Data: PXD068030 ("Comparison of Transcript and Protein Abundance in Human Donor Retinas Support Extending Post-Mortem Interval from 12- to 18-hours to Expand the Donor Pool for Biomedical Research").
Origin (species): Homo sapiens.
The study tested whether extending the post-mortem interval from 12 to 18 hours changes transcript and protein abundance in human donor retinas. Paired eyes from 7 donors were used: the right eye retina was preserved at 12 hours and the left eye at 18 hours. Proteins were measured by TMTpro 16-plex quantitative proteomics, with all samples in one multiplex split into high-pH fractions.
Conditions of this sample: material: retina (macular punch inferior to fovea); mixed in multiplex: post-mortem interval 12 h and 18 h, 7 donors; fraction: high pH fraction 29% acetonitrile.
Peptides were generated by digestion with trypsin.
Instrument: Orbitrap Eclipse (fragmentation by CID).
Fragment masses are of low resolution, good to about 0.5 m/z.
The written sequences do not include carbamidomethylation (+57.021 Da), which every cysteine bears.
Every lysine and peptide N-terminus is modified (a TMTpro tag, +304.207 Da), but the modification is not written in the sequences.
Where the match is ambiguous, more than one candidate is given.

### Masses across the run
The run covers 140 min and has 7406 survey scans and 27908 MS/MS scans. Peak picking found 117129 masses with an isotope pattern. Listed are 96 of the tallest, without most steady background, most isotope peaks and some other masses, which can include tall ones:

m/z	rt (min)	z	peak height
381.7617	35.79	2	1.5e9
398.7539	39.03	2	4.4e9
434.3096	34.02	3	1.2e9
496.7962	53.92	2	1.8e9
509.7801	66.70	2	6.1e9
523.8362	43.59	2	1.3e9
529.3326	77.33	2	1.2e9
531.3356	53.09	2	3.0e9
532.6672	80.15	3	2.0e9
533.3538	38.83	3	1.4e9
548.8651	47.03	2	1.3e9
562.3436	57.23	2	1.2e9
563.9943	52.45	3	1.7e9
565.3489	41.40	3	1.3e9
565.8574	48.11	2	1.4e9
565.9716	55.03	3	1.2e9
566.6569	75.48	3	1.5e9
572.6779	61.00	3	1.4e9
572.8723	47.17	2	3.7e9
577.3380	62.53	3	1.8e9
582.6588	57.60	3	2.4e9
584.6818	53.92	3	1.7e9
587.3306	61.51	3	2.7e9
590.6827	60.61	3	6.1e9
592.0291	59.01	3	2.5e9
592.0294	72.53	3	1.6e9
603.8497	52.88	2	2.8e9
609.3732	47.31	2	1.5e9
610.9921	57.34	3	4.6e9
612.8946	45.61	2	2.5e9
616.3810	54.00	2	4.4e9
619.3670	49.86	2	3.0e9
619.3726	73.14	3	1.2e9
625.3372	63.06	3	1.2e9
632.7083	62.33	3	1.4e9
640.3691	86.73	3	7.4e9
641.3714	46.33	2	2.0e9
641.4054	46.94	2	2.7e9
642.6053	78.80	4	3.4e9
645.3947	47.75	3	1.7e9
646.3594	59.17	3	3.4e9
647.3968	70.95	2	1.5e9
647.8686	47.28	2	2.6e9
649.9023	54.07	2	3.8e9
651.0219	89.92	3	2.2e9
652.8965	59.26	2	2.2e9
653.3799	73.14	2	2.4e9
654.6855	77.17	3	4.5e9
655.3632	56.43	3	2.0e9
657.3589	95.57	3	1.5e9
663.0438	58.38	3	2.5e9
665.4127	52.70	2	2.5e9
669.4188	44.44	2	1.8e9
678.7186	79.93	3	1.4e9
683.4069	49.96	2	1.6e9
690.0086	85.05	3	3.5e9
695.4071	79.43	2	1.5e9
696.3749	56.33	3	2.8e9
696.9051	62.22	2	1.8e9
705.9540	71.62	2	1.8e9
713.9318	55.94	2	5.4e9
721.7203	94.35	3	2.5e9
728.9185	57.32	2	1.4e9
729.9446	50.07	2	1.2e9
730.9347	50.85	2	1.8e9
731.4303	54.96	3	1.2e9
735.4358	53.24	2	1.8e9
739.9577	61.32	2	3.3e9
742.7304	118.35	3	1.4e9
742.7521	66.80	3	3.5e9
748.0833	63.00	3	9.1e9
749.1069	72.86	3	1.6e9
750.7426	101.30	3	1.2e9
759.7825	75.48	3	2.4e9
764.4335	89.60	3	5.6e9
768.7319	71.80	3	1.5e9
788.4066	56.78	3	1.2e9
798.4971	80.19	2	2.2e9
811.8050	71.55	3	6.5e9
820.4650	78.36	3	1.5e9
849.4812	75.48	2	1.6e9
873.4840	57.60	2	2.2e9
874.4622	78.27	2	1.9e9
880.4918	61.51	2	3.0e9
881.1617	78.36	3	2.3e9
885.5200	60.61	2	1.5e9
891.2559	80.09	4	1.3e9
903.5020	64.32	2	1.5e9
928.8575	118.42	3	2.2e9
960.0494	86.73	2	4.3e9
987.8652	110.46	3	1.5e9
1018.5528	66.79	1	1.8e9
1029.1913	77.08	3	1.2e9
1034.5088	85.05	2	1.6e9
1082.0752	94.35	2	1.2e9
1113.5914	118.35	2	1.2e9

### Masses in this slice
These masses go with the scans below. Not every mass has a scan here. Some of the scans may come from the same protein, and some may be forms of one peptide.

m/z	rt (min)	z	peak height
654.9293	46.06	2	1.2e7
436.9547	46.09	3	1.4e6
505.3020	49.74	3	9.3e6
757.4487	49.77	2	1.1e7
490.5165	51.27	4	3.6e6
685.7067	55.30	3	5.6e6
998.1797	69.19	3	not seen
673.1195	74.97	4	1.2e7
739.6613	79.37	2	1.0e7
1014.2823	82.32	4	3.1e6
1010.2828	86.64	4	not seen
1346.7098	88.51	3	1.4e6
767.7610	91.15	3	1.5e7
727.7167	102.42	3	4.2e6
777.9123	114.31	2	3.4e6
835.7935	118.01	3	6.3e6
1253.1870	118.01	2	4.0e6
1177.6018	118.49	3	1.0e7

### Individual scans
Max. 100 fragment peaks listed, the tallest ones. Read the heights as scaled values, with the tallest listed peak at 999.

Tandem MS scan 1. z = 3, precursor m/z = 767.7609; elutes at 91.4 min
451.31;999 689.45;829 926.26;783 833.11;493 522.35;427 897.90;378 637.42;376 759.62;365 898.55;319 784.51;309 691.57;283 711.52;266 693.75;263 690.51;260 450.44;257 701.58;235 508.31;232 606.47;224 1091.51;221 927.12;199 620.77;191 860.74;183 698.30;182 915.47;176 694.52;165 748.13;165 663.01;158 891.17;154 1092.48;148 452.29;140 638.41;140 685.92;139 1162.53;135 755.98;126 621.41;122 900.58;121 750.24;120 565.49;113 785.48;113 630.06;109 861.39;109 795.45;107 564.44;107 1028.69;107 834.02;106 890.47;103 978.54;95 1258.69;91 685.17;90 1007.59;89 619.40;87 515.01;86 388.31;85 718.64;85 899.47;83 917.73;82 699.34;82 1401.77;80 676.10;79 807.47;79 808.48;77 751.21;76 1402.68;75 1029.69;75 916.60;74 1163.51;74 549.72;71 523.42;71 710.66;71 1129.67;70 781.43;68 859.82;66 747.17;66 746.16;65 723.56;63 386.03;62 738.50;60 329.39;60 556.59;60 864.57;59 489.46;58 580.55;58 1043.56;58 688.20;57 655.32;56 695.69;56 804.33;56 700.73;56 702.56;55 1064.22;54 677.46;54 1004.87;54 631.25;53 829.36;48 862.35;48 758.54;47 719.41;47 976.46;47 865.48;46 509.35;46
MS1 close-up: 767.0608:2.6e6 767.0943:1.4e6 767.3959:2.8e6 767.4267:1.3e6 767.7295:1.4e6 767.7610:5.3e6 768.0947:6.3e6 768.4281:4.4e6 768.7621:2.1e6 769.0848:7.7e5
Assignments: {"451.31": "y1 +K", "522.35": "y2 +A", "637.42": "y3 +D", "784.51": "y4 +F", "915.47": "y5 +M", "1043.56": "y6 +Q", "489.46": "b2 +AL", "689.45": "b4 +TV", "1028.69": "b7 +PEL", "515.01": "b7(2+)", "1129.67": "b8 +T", "565.49": "b8(2+)", "1258.69": "b9 +Q[Deamidated]", "630.06": "b9(2+)", "759.62": "b11(2+) +QM", "833.11": "b12(2+) +F", "890.47": "b13(2+) +D", "926.26": "b14(2+) +A", "619.40": "y3-H2O", "693.75": "y9(2+) or b10(2+)", "452.29": "y1 M+1", "523.42": "y2 M+1", "638.41": "y3 M+1", "690.51": "b4 M+1", "785.48": "y4 M+1", "916.60": "y5 M+1", "1029.69": "b7 M+1"}
Candidates:
- ALTVPELTQ[Deamidated]QMFDAK: 95%

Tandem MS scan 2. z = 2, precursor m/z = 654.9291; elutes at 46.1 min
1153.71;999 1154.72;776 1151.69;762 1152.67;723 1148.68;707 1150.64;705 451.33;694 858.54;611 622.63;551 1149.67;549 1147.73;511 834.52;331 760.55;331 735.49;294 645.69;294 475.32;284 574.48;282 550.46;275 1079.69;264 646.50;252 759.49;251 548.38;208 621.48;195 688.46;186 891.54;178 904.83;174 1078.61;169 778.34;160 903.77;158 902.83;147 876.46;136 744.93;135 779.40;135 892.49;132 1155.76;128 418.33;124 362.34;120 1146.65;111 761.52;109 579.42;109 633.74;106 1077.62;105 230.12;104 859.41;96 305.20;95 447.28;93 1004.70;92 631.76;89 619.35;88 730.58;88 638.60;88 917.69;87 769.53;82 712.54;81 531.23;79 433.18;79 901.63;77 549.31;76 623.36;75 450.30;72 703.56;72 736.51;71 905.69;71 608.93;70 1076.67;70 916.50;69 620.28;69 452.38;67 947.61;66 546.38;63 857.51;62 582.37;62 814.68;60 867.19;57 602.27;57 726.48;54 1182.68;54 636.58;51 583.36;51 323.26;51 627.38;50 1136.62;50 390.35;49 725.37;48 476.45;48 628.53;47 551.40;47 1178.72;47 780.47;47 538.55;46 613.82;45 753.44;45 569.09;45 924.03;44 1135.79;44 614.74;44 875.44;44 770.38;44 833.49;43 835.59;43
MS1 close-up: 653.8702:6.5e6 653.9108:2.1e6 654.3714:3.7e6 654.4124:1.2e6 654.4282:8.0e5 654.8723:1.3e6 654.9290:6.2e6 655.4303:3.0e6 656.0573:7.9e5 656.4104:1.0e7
Assignments: {"451.33": "y1 +K", "550.46": "y2 +V", "621.48": "y3 +A", "735.49": "y4 +N", "834.52": "y5 +V", "947.61": "y6 +I", "362.34": "b1 +G", "475.32": "b2 +I", "574.48": "b3 +V", "688.46": "b4 +N", "759.49": "b5 +A", "858.54": "b6 +V", "447.28": "a2", "546.38": "a3", "452.38": "y1 M+1", "476.45": "b2 M+1", "551.40": "y2 M+1", "736.51": "y4 M+1", "835.59": "y5 M+1", "859.41": "b6 M+1"}
Candidates:
- GIVNAVK: 98%

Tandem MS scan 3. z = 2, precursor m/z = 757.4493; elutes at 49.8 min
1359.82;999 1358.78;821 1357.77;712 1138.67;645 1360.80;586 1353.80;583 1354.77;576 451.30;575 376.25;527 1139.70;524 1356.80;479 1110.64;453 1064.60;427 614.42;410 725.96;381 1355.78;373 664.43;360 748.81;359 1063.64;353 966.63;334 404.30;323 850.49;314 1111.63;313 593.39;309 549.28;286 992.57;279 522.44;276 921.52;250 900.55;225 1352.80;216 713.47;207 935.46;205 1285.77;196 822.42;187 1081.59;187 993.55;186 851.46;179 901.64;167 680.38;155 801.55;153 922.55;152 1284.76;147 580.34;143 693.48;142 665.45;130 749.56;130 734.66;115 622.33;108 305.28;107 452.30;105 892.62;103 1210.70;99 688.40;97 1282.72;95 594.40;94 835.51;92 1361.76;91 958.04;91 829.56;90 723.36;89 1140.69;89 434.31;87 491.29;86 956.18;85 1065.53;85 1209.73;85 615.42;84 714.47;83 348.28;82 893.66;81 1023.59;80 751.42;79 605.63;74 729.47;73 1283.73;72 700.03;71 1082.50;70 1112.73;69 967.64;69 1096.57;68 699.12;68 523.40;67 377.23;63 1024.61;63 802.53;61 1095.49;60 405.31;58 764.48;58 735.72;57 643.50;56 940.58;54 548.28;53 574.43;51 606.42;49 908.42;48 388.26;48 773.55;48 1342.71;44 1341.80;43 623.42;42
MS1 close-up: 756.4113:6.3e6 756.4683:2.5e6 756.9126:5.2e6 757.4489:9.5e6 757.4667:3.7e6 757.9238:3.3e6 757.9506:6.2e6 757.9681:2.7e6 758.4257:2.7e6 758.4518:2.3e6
Assignments: {"451.30": "y1 +K", "522.44": "y2 +A", "593.39": "y3 +A", "664.43": "y4 +A", "892.62": "y6 +EV", "1023.59": "y7 +M", "1110.64": "y8 +S", "404.30": "b1 +V", "491.29": "b2 +S", "622.33": "b3 +M", "751.42": "b4 +E", "850.49": "b5 +V", "921.52": "b6 +A", "992.57": "b7 +A", "1063.64": "b8 +A", "434.31": "y1-NH3", "376.25": "a1", "748.81": "prec-H2O(2+)", "405.31": "b1 M+1", "452.30": "y1 M+1", "523.40": "y2 M+1", "623.42": "b3 M+1", "665.45": "y4 M+1", "851.46": "b5 M+1", "922.55": "b6 M+1", "993.55": "b7 M+1", "1024.61": "y7 M+1", "1111.63": "y8 M+1"}
Candidates:
- VSMEVAAAK: 99%

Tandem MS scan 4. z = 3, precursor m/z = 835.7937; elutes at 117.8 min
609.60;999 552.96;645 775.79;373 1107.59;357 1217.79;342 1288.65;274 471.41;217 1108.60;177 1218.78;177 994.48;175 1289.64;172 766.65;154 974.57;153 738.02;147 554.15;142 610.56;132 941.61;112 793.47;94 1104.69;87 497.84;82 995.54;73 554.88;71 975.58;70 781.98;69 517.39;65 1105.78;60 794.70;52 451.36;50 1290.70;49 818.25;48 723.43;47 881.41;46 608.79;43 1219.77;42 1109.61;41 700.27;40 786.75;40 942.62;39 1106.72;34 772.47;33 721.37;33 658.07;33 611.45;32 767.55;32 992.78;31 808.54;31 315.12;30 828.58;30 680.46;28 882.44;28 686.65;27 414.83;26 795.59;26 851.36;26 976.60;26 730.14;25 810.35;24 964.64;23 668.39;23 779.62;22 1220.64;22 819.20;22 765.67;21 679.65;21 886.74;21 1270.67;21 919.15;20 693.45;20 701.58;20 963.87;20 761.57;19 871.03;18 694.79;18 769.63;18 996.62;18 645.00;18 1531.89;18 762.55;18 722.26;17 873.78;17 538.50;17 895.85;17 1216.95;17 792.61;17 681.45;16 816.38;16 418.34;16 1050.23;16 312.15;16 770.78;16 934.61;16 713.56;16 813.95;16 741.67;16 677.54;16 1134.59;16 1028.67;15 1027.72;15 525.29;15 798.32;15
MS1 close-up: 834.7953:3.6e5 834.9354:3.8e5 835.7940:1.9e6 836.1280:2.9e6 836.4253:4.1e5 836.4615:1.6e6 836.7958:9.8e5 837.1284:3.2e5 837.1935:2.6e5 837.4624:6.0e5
Assignments: {"974.57": "y9", "1134.59": "y10 +C", "1288.65": "y12 +PG", "517.39": "b2 +IV", "828.58": "b5 +PVD", "941.61": "b6 +I", "471.41": "b6(2+)", "1104.69": "b7 +Y", "552.96": "b7(2+)", "1217.79": "b8 +I", "609.60": "b8(2+)", "1531.89": "b11 +PGC", "766.65": "b11(2+)", "1270.67": "y12-H2O", "942.62": "b6 M+1", "975.58": "y9 M+1", "1105.78": "b7 M+1", "1218.78": "b8 M+1", "1289.64": "y12 M+1"}
Candidates:
- IVPVDIYIPGCPPTAEALLY: 90%

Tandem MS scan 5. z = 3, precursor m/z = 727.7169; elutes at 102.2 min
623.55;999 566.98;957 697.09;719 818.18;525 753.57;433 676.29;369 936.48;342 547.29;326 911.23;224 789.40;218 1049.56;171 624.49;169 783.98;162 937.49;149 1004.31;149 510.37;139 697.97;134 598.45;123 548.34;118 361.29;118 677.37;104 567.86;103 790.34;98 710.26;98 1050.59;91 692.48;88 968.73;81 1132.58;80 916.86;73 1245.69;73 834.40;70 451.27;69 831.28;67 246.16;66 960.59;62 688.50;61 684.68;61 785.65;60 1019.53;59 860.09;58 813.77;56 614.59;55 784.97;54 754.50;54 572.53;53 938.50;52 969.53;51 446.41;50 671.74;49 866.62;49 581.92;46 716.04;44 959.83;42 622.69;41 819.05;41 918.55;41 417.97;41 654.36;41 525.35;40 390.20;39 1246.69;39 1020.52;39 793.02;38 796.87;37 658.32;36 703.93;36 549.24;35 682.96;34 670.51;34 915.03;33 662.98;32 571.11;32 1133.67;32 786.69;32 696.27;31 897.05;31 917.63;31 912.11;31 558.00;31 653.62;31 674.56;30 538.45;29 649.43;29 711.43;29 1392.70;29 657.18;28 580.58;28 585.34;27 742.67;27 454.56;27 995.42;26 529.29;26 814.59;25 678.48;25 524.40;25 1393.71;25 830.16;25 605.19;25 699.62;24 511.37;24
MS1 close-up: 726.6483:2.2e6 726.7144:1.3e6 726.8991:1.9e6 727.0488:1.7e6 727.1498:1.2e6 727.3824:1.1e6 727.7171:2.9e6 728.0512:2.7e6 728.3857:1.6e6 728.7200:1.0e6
Assignments: {"246.16": "y2 +AR", "361.29": "y3 +D", "547.29": "y4 +W", "676.29": "y5 +E", "789.40": "y6 +L", "936.48": "y7 +F", "1049.56": "y8 +L", "525.35": "y8(2+)", "581.92": "y9(2+) +L", "674.56": "y11(2+) +GQ", "834.40": "b5", "1019.53": "b7 +GQ", "510.37": "b7(2+)", "1132.58": "b8 +L", "566.98": "b8(2+)", "1245.69": "b9 +L", "623.55": "b9(2+)", "1392.70": "b10 +F", "697.09": "b10(2+)", "753.57": "b11(2+) +L", "818.18": "b12(2+) +E", "911.23": "b13(2+) +W", "968.73": "b14(2+) +D", "1004.31": "b15(2+) +A", "529.29": "y4-H2O", "658.32": "y5-H2O", "548.34": "y4 M+1", "677.37": "y5 M+1", "790.34": "y6 M+1", "937.49": "y7 M+1", "1020.52": "b7 M+1", "1050.59": "y8 M+1", "1133.67": "b8 M+1", "1246.69": "b9 M+1", "1393.71": "b10 M+1"}
Candidates:
- PM[Oxidation]GDLGQLLFLEWDAR: 98%

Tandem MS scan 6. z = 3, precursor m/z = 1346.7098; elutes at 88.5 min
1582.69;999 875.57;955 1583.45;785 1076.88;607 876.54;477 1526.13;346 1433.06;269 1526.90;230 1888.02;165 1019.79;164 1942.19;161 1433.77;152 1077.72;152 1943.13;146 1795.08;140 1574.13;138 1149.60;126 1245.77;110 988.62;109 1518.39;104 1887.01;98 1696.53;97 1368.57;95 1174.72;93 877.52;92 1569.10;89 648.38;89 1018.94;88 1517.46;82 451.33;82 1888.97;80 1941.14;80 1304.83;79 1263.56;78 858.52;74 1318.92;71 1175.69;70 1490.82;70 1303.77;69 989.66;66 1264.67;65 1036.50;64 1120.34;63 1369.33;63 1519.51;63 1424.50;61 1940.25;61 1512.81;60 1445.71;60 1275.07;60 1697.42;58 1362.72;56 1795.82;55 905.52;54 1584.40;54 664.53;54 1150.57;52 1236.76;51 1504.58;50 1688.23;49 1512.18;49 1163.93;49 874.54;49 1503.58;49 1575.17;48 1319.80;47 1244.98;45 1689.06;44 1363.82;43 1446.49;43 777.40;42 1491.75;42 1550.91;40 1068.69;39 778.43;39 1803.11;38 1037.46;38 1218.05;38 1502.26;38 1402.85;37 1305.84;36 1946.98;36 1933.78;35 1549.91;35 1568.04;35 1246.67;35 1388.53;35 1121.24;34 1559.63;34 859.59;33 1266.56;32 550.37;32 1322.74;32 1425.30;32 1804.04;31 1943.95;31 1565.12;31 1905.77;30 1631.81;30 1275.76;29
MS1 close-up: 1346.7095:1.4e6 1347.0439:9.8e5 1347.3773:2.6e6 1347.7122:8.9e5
Assignments: {"451.33": "y1 +K", "550.37": "y2 +V", "664.53": "y3 +N", "875.57": "y5 +PN", "988.62": "y6 +I", "1174.72": "y7 +W", "1303.77": "y8 +E", "1402.85": "y9 +V", "1549.91": "y10 +F", "1887.01": "y13 +SSY", "1803.11": "y25(2+)", "648.38": "b3 +EVD", "777.40": "b4 +E", "905.52": "b5 +Q", "1036.50": "b6 +M", "1149.60": "b7 +L", "1263.56": "b8 +N", "1362.72": "b9 +V", "1490.82": "b10 +Q", "1018.94": "b12(2+) +NK", "1076.88": "b13(2+) +N[Deamidated]", "1120.34": "b14(2+) +S", "1318.92": "b17(2+) +SYF", "1368.57": "b18(2+) +V", "1433.06": "b19(2+) +E", "1526.13": "b20(2+) +W", "1582.69": "b21(2+) +I", "858.52": "y5-NH3", "859.59": "y5-NH3 M+1", "876.54": "y5 M+1", "989.66": "y6 M+1", "1037.46": "b6 M+1", "1150.57": "b7 M+1", "1175.69": "y7 M+1", "1264.67": "b8 M+1", "1363.82": "b9 M+1", "1491.75": "b10 M+1", "1550.91": "y10 M+1"}
Candidates:
- EVDEQMLNVQNKN[Deamidated]SSYFVEWIPNNVK: 85%
- EVDEQMLNVQN[Deamidated]KNSSYFVEWIPNNVK: 10%
Same sequence; the site is what is uncertain.

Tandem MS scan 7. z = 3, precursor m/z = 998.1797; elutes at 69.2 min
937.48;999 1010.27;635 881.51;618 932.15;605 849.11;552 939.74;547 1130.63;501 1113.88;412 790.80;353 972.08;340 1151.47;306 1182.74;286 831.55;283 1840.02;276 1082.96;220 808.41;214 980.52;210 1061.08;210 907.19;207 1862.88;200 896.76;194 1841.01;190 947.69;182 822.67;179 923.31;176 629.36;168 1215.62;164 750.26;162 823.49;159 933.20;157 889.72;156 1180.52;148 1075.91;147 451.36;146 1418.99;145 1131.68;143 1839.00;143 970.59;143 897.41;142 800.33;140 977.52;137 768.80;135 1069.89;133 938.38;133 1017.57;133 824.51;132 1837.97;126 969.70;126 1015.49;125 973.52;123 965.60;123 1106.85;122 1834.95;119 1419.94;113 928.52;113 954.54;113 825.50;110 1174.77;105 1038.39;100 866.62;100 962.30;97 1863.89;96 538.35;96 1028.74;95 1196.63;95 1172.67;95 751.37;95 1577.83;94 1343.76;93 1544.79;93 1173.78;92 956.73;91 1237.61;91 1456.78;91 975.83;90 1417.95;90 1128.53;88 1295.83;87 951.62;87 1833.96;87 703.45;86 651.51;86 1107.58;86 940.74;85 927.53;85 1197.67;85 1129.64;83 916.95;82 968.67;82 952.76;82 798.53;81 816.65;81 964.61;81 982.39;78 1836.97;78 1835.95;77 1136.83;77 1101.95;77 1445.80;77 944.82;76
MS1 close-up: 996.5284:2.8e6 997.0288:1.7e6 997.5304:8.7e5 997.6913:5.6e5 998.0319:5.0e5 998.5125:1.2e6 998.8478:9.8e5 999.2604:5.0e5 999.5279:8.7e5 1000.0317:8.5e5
Assignments: {"629.36": "y5", "800.33": "y7 +GN", "928.52": "y8 +Q", "1015.49": "y9 +S", "1128.53": "y10 +L", "1215.62": "y11 +S", "1456.78": "y13 +LQ", "1862.88": "y17", "932.15": "y17(2+)", "703.45": "b4", "831.55": "b5 +Q", "1017.57": "b6 +W", "1130.63": "b7 +L", "889.72": "b13(2+)", "1182.74": "b19(2+)", "1295.83": "b21(2+) +PE", "1136.83": "y20-H2O(2+)", "816.65": "b12-H2O(2+)", "1343.76": "y12 or b22-H2O(2+)", "1131.68": "b7 M+1", "1863.89": "y17 M+1"}
Candidates:
- STPIQWLPGHDLQSLSQGNPENNR: 99%

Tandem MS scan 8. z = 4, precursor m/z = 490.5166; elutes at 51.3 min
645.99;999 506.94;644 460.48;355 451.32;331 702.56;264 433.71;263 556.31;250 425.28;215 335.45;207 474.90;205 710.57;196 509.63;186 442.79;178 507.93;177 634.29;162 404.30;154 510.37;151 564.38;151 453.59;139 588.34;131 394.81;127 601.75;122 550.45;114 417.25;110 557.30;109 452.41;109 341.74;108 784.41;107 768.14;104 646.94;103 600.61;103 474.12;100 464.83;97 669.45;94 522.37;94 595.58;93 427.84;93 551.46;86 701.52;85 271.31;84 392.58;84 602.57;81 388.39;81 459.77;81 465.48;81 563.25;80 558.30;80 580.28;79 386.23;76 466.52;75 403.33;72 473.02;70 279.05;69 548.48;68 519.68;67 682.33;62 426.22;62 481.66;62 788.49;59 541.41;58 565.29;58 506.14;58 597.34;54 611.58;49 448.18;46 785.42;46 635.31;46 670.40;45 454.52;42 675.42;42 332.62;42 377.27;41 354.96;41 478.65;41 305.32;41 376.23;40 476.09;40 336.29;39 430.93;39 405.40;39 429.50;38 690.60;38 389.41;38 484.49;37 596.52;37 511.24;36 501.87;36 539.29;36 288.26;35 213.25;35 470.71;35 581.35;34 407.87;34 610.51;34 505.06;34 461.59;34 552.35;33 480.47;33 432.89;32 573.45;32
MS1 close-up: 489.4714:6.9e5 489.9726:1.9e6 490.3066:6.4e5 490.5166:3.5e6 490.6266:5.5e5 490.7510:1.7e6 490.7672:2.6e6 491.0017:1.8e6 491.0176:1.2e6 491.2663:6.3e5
Assignments: {"288.26": "y2 +LR", "425.28": "y3 +H", "556.31": "y4 +M", "669.45": "y5 +I", "335.45": "y5(2+)", "784.41": "y6 +D", "580.28": "b2 +CD", "506.94": "b3(2+) +K", "588.34": "b4(2+) +Y", "645.99": "b5(2+) +D", "702.56": "b6(2+) +I", "768.14": "b7(2+) +M", "426.22": "y3 M+1", "557.30": "y4 M+1", "581.35": "b2 M+1", "670.40": "y5 M+1", "785.42": "y6 M+1"}
Candidates:
- CDKYDIMHLR: 99%

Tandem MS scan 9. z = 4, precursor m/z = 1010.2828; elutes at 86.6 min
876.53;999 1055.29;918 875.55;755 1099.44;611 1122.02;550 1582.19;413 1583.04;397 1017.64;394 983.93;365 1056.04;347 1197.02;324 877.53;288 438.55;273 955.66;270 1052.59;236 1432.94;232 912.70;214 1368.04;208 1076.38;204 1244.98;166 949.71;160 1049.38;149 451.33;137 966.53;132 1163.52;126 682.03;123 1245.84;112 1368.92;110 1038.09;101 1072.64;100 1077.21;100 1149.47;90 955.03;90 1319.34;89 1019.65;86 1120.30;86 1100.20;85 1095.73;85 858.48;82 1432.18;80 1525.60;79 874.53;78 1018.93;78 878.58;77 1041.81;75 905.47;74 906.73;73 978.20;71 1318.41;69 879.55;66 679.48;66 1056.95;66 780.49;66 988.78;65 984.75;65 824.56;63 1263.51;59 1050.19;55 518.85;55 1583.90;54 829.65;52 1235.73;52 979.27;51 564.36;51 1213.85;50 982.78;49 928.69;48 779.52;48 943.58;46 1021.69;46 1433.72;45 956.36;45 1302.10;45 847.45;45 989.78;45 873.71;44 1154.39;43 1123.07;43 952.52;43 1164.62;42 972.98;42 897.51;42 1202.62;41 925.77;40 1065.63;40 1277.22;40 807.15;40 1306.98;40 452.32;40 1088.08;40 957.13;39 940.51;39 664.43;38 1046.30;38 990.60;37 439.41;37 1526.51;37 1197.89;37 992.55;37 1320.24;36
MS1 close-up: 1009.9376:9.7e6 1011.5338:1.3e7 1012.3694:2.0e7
Assignments: {"451.33": "y1 +K", "664.43": "y3 +NV", "875.55": "y5 +PN", "438.55": "y5(2+)", "905.47": "b5", "1149.47": "b7 +ML", "1263.51": "b8 +N", "682.03": "b9(2+) +V", "1076.38": "b13(2+)", "1120.30": "b14(2+) +S", "1244.98": "b16(2+) +SY", "1368.04": "b18(2+) +FV", "1432.94": "b19(2+) +E", "1582.19": "b21(2+) +WI", "858.48": "y5-NH3", "1163.52": "b15(2+) or y24-H2O(3+)", "452.32": "y1 M+1"}
Candidates:
- EVDEQMLNVQNKN[Deamidated]SSYFVEWIPNNVK: 45%
- EVDEQMLNVQN[Deamidated]KNSSYFVEWIPNNVK: 30%
- EVDEQMLNVQ[Deamidated]NKNSSYFVEWIPNNVK: 10%
Same sequence; the site is what is uncertain.

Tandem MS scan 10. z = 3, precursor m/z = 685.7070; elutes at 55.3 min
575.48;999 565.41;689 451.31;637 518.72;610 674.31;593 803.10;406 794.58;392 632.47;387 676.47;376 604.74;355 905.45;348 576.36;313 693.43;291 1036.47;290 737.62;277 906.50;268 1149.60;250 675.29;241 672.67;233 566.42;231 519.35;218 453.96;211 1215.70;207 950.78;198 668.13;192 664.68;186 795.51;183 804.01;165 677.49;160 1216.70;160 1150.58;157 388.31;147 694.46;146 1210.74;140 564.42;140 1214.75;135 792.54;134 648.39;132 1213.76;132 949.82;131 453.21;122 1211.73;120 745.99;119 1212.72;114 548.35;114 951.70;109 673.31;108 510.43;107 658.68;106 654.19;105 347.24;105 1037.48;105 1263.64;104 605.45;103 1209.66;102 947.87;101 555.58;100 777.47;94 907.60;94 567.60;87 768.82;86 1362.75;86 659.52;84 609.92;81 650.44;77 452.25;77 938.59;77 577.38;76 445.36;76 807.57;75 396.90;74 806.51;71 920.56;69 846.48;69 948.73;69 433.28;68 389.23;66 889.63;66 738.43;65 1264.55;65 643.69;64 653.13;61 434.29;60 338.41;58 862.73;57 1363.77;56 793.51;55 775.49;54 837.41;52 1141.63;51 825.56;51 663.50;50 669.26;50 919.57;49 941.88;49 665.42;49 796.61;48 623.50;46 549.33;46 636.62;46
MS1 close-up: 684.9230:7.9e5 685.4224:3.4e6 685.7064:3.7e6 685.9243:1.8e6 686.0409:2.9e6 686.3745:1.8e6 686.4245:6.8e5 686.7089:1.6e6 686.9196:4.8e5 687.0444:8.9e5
Against scan 6, the neutral mass is about 1983.01 Da lighter. Recurring here: scan 6's b3, b4, b5, b6, b7, b8, b9 and y1.
Assignments: {"451.31": "y1 +K", "565.41": "y2 +N", "693.43": "y3 +Q", "347.24": "y3(2+)", "792.54": "y4 +V", "396.90": "y4(2+)", "906.50": "y5 +N", "453.96": "y5(2+)", "510.43": "y6(2+) +L", "648.39": "b3 +EVD", "777.47": "b4 +E", "905.45": "b5 +Q", "1036.47": "b6 +M", "518.72": "b6(2+)", "1149.60": "b7 +L", "575.48": "b7(2+)", "1263.64": "b8 +N", "632.47": "b8(2+)", "1362.75": "b9 +V", "745.99": "b10(2+) +Q", "803.10": "b11(2+) +N", "433.28": "y1-H2O", "548.35": "y2-NH3", "775.49": "y4-NH3", "623.50": "b8-H2O(2+)", "452.25": "y1 M+1", "549.33": "y2-NH3 M+1", "566.42": "y2 M+1", "694.46": "y3 M+1", "793.51": "y4 M+1", "907.60": "y5 M+1", "1037.48": "b6 M+1", "1264.55": "b8 M+1", "1363.77": "b9 M+1"}
Candidates:
- EVDEQMLNVQNK: 99%

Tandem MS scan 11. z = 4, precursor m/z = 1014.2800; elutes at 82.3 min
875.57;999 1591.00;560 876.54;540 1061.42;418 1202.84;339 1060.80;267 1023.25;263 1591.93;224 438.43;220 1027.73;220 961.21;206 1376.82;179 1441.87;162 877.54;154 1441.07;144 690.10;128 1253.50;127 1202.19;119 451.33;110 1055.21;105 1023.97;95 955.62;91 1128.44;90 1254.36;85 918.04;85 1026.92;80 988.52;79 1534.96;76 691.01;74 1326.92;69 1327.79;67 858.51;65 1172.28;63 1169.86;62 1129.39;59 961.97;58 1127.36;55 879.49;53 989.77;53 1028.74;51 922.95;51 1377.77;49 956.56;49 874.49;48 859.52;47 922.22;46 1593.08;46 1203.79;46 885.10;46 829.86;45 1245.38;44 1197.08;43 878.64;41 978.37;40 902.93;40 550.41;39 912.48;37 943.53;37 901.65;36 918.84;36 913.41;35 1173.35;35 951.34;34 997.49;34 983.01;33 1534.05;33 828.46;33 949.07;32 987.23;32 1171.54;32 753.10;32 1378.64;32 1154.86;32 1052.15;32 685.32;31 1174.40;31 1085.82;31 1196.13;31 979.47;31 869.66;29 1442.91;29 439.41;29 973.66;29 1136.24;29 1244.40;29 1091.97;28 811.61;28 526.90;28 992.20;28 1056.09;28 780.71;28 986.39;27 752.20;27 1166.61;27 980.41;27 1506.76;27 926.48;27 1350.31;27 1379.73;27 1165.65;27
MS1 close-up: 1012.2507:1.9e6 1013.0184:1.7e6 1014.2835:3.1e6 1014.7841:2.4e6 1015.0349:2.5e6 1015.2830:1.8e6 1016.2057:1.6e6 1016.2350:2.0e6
Assignments: {"451.33": "y1 +K", "550.41": "y2 +V", "875.57": "y5 +PNN", "438.43": "y5(2+)", "988.52": "y6 +I", "1165.65": "b7", "690.10": "b9(2+) +NV", "1506.76": "b10 +Q", "1027.73": "b12(2+) +N[Deamidated]K", "1128.44": "b14(2+) +NS", "1253.50": "b16(2+) +SY", "1441.07": "b19(2+) +FVE", "876.54": "y5 M+1"}
Candidates:
- EVDEQM[Oxidation]LNVQN[Deamidated]KNSSYFVEWIPNNVK: 35%
- EVDEQM[Oxidation]LNVQNKN[Deamidated]SSYFVEWIPNNVK: 35%
- EVDEQM[Oxidation]LN[Deamidated]VQNKNSSYFVEWIPNNVK: 15%
Same sequence; the site is what is uncertain.

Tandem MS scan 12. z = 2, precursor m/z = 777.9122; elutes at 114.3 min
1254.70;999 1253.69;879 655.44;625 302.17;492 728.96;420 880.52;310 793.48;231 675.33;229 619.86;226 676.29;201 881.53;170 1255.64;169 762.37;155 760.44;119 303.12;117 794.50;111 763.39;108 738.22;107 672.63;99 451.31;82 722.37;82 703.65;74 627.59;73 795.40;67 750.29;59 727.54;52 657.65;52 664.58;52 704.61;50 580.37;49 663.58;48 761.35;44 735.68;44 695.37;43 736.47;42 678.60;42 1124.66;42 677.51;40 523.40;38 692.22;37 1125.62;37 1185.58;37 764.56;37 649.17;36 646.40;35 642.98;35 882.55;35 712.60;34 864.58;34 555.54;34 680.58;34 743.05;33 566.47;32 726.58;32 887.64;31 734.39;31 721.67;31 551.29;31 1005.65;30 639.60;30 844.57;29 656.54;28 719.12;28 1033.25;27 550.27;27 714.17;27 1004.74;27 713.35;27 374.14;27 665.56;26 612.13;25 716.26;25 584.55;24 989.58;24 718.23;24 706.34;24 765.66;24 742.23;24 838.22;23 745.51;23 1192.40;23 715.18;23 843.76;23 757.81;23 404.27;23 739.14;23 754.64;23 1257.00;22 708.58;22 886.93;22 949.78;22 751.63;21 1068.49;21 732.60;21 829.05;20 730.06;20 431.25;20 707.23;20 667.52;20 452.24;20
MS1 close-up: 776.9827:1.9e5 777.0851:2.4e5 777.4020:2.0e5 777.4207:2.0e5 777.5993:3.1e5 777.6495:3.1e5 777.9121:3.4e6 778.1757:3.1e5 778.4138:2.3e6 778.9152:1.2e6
Assignments: {"302.17": "y2 +PW", "431.25": "y3 +E", "675.33": "y5 +PF", "762.37": "y6 +S", "404.27": "b1 +V", "551.29": "b2 +F", "793.48": "b4 +EI", "880.52": "b5 +S", "1124.66": "b7 +PF", "1253.69": "b8 +E", "523.40": "a2", "794.50": "b4 M+1", "881.53": "b5 M+1", "1125.62": "b7 M+1"}
Candidates:
- VFEISPFEPW: 99%

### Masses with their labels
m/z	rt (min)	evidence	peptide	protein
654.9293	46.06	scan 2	GIVNAVK	NDUFA9
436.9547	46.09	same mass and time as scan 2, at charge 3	GIVNAVK	NDUFA9
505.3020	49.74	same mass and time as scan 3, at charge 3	VSMEVAAAK	AGPAT3
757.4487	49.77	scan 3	VSMEVAAAK	AGPAT3
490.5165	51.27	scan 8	CDKYDIMHLR	NDUFA9
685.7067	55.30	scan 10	EVDEQMLNVQNK	TUBB4B (or a close relative)
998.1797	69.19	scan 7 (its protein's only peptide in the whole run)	STPIQWLPGHDLQSLSQGNPENNR	TSPYL5 (rests on one peptide)
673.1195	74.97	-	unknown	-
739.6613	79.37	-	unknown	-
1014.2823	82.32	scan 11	EVDEQM[Oxidation]LNVQN[Deamidated]KNSSYFVEWIPNNVK (site uncertain)	TUBB4B (or a close relative)
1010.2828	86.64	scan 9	EVDEQMLNVQNKN[Deamidated]SSYFVEWIPNNVK (site uncertain)	TUBB4B (or a close relative)
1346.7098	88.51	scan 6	EVDEQMLNVQNKN[Deamidated]SSYFVEWIPNNVK (site uncertain)	TUBB4B (or a close relative)
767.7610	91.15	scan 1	ALTVPELTQ[Deamidated]QMFDAK	TUBB4B (or a close relative)
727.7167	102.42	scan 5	PM[Oxidation]GDLGQLLFLEWDAR	NDUFA9
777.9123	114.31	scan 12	VFEISPFEPW	NDUFA9
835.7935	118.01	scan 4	IVPVDIYIPGCPPTAEALLY	NDUFS7
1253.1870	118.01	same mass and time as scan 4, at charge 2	IVPVDIYIPGCPPTAEALLY	NDUFS7
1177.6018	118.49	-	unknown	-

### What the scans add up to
- Scans 1, 6, 9, 10 and 11: 3 peptides of Tubulin beta-4B chain (TUBB4B, P68371). These scans cover residues 283-297 and 325-350 of its 445 residues. Each could also come from a close relative.
- Scans 2, 5, 8 and 12: 4 peptides of NADH dehydrogenase [ubiquinone] 1 alpha subcomplex subunit 9, mitochondrial (NDUFA9, Q16795). These scans cover residues 86-111, 248-254 and 304-313 of its 377 residues.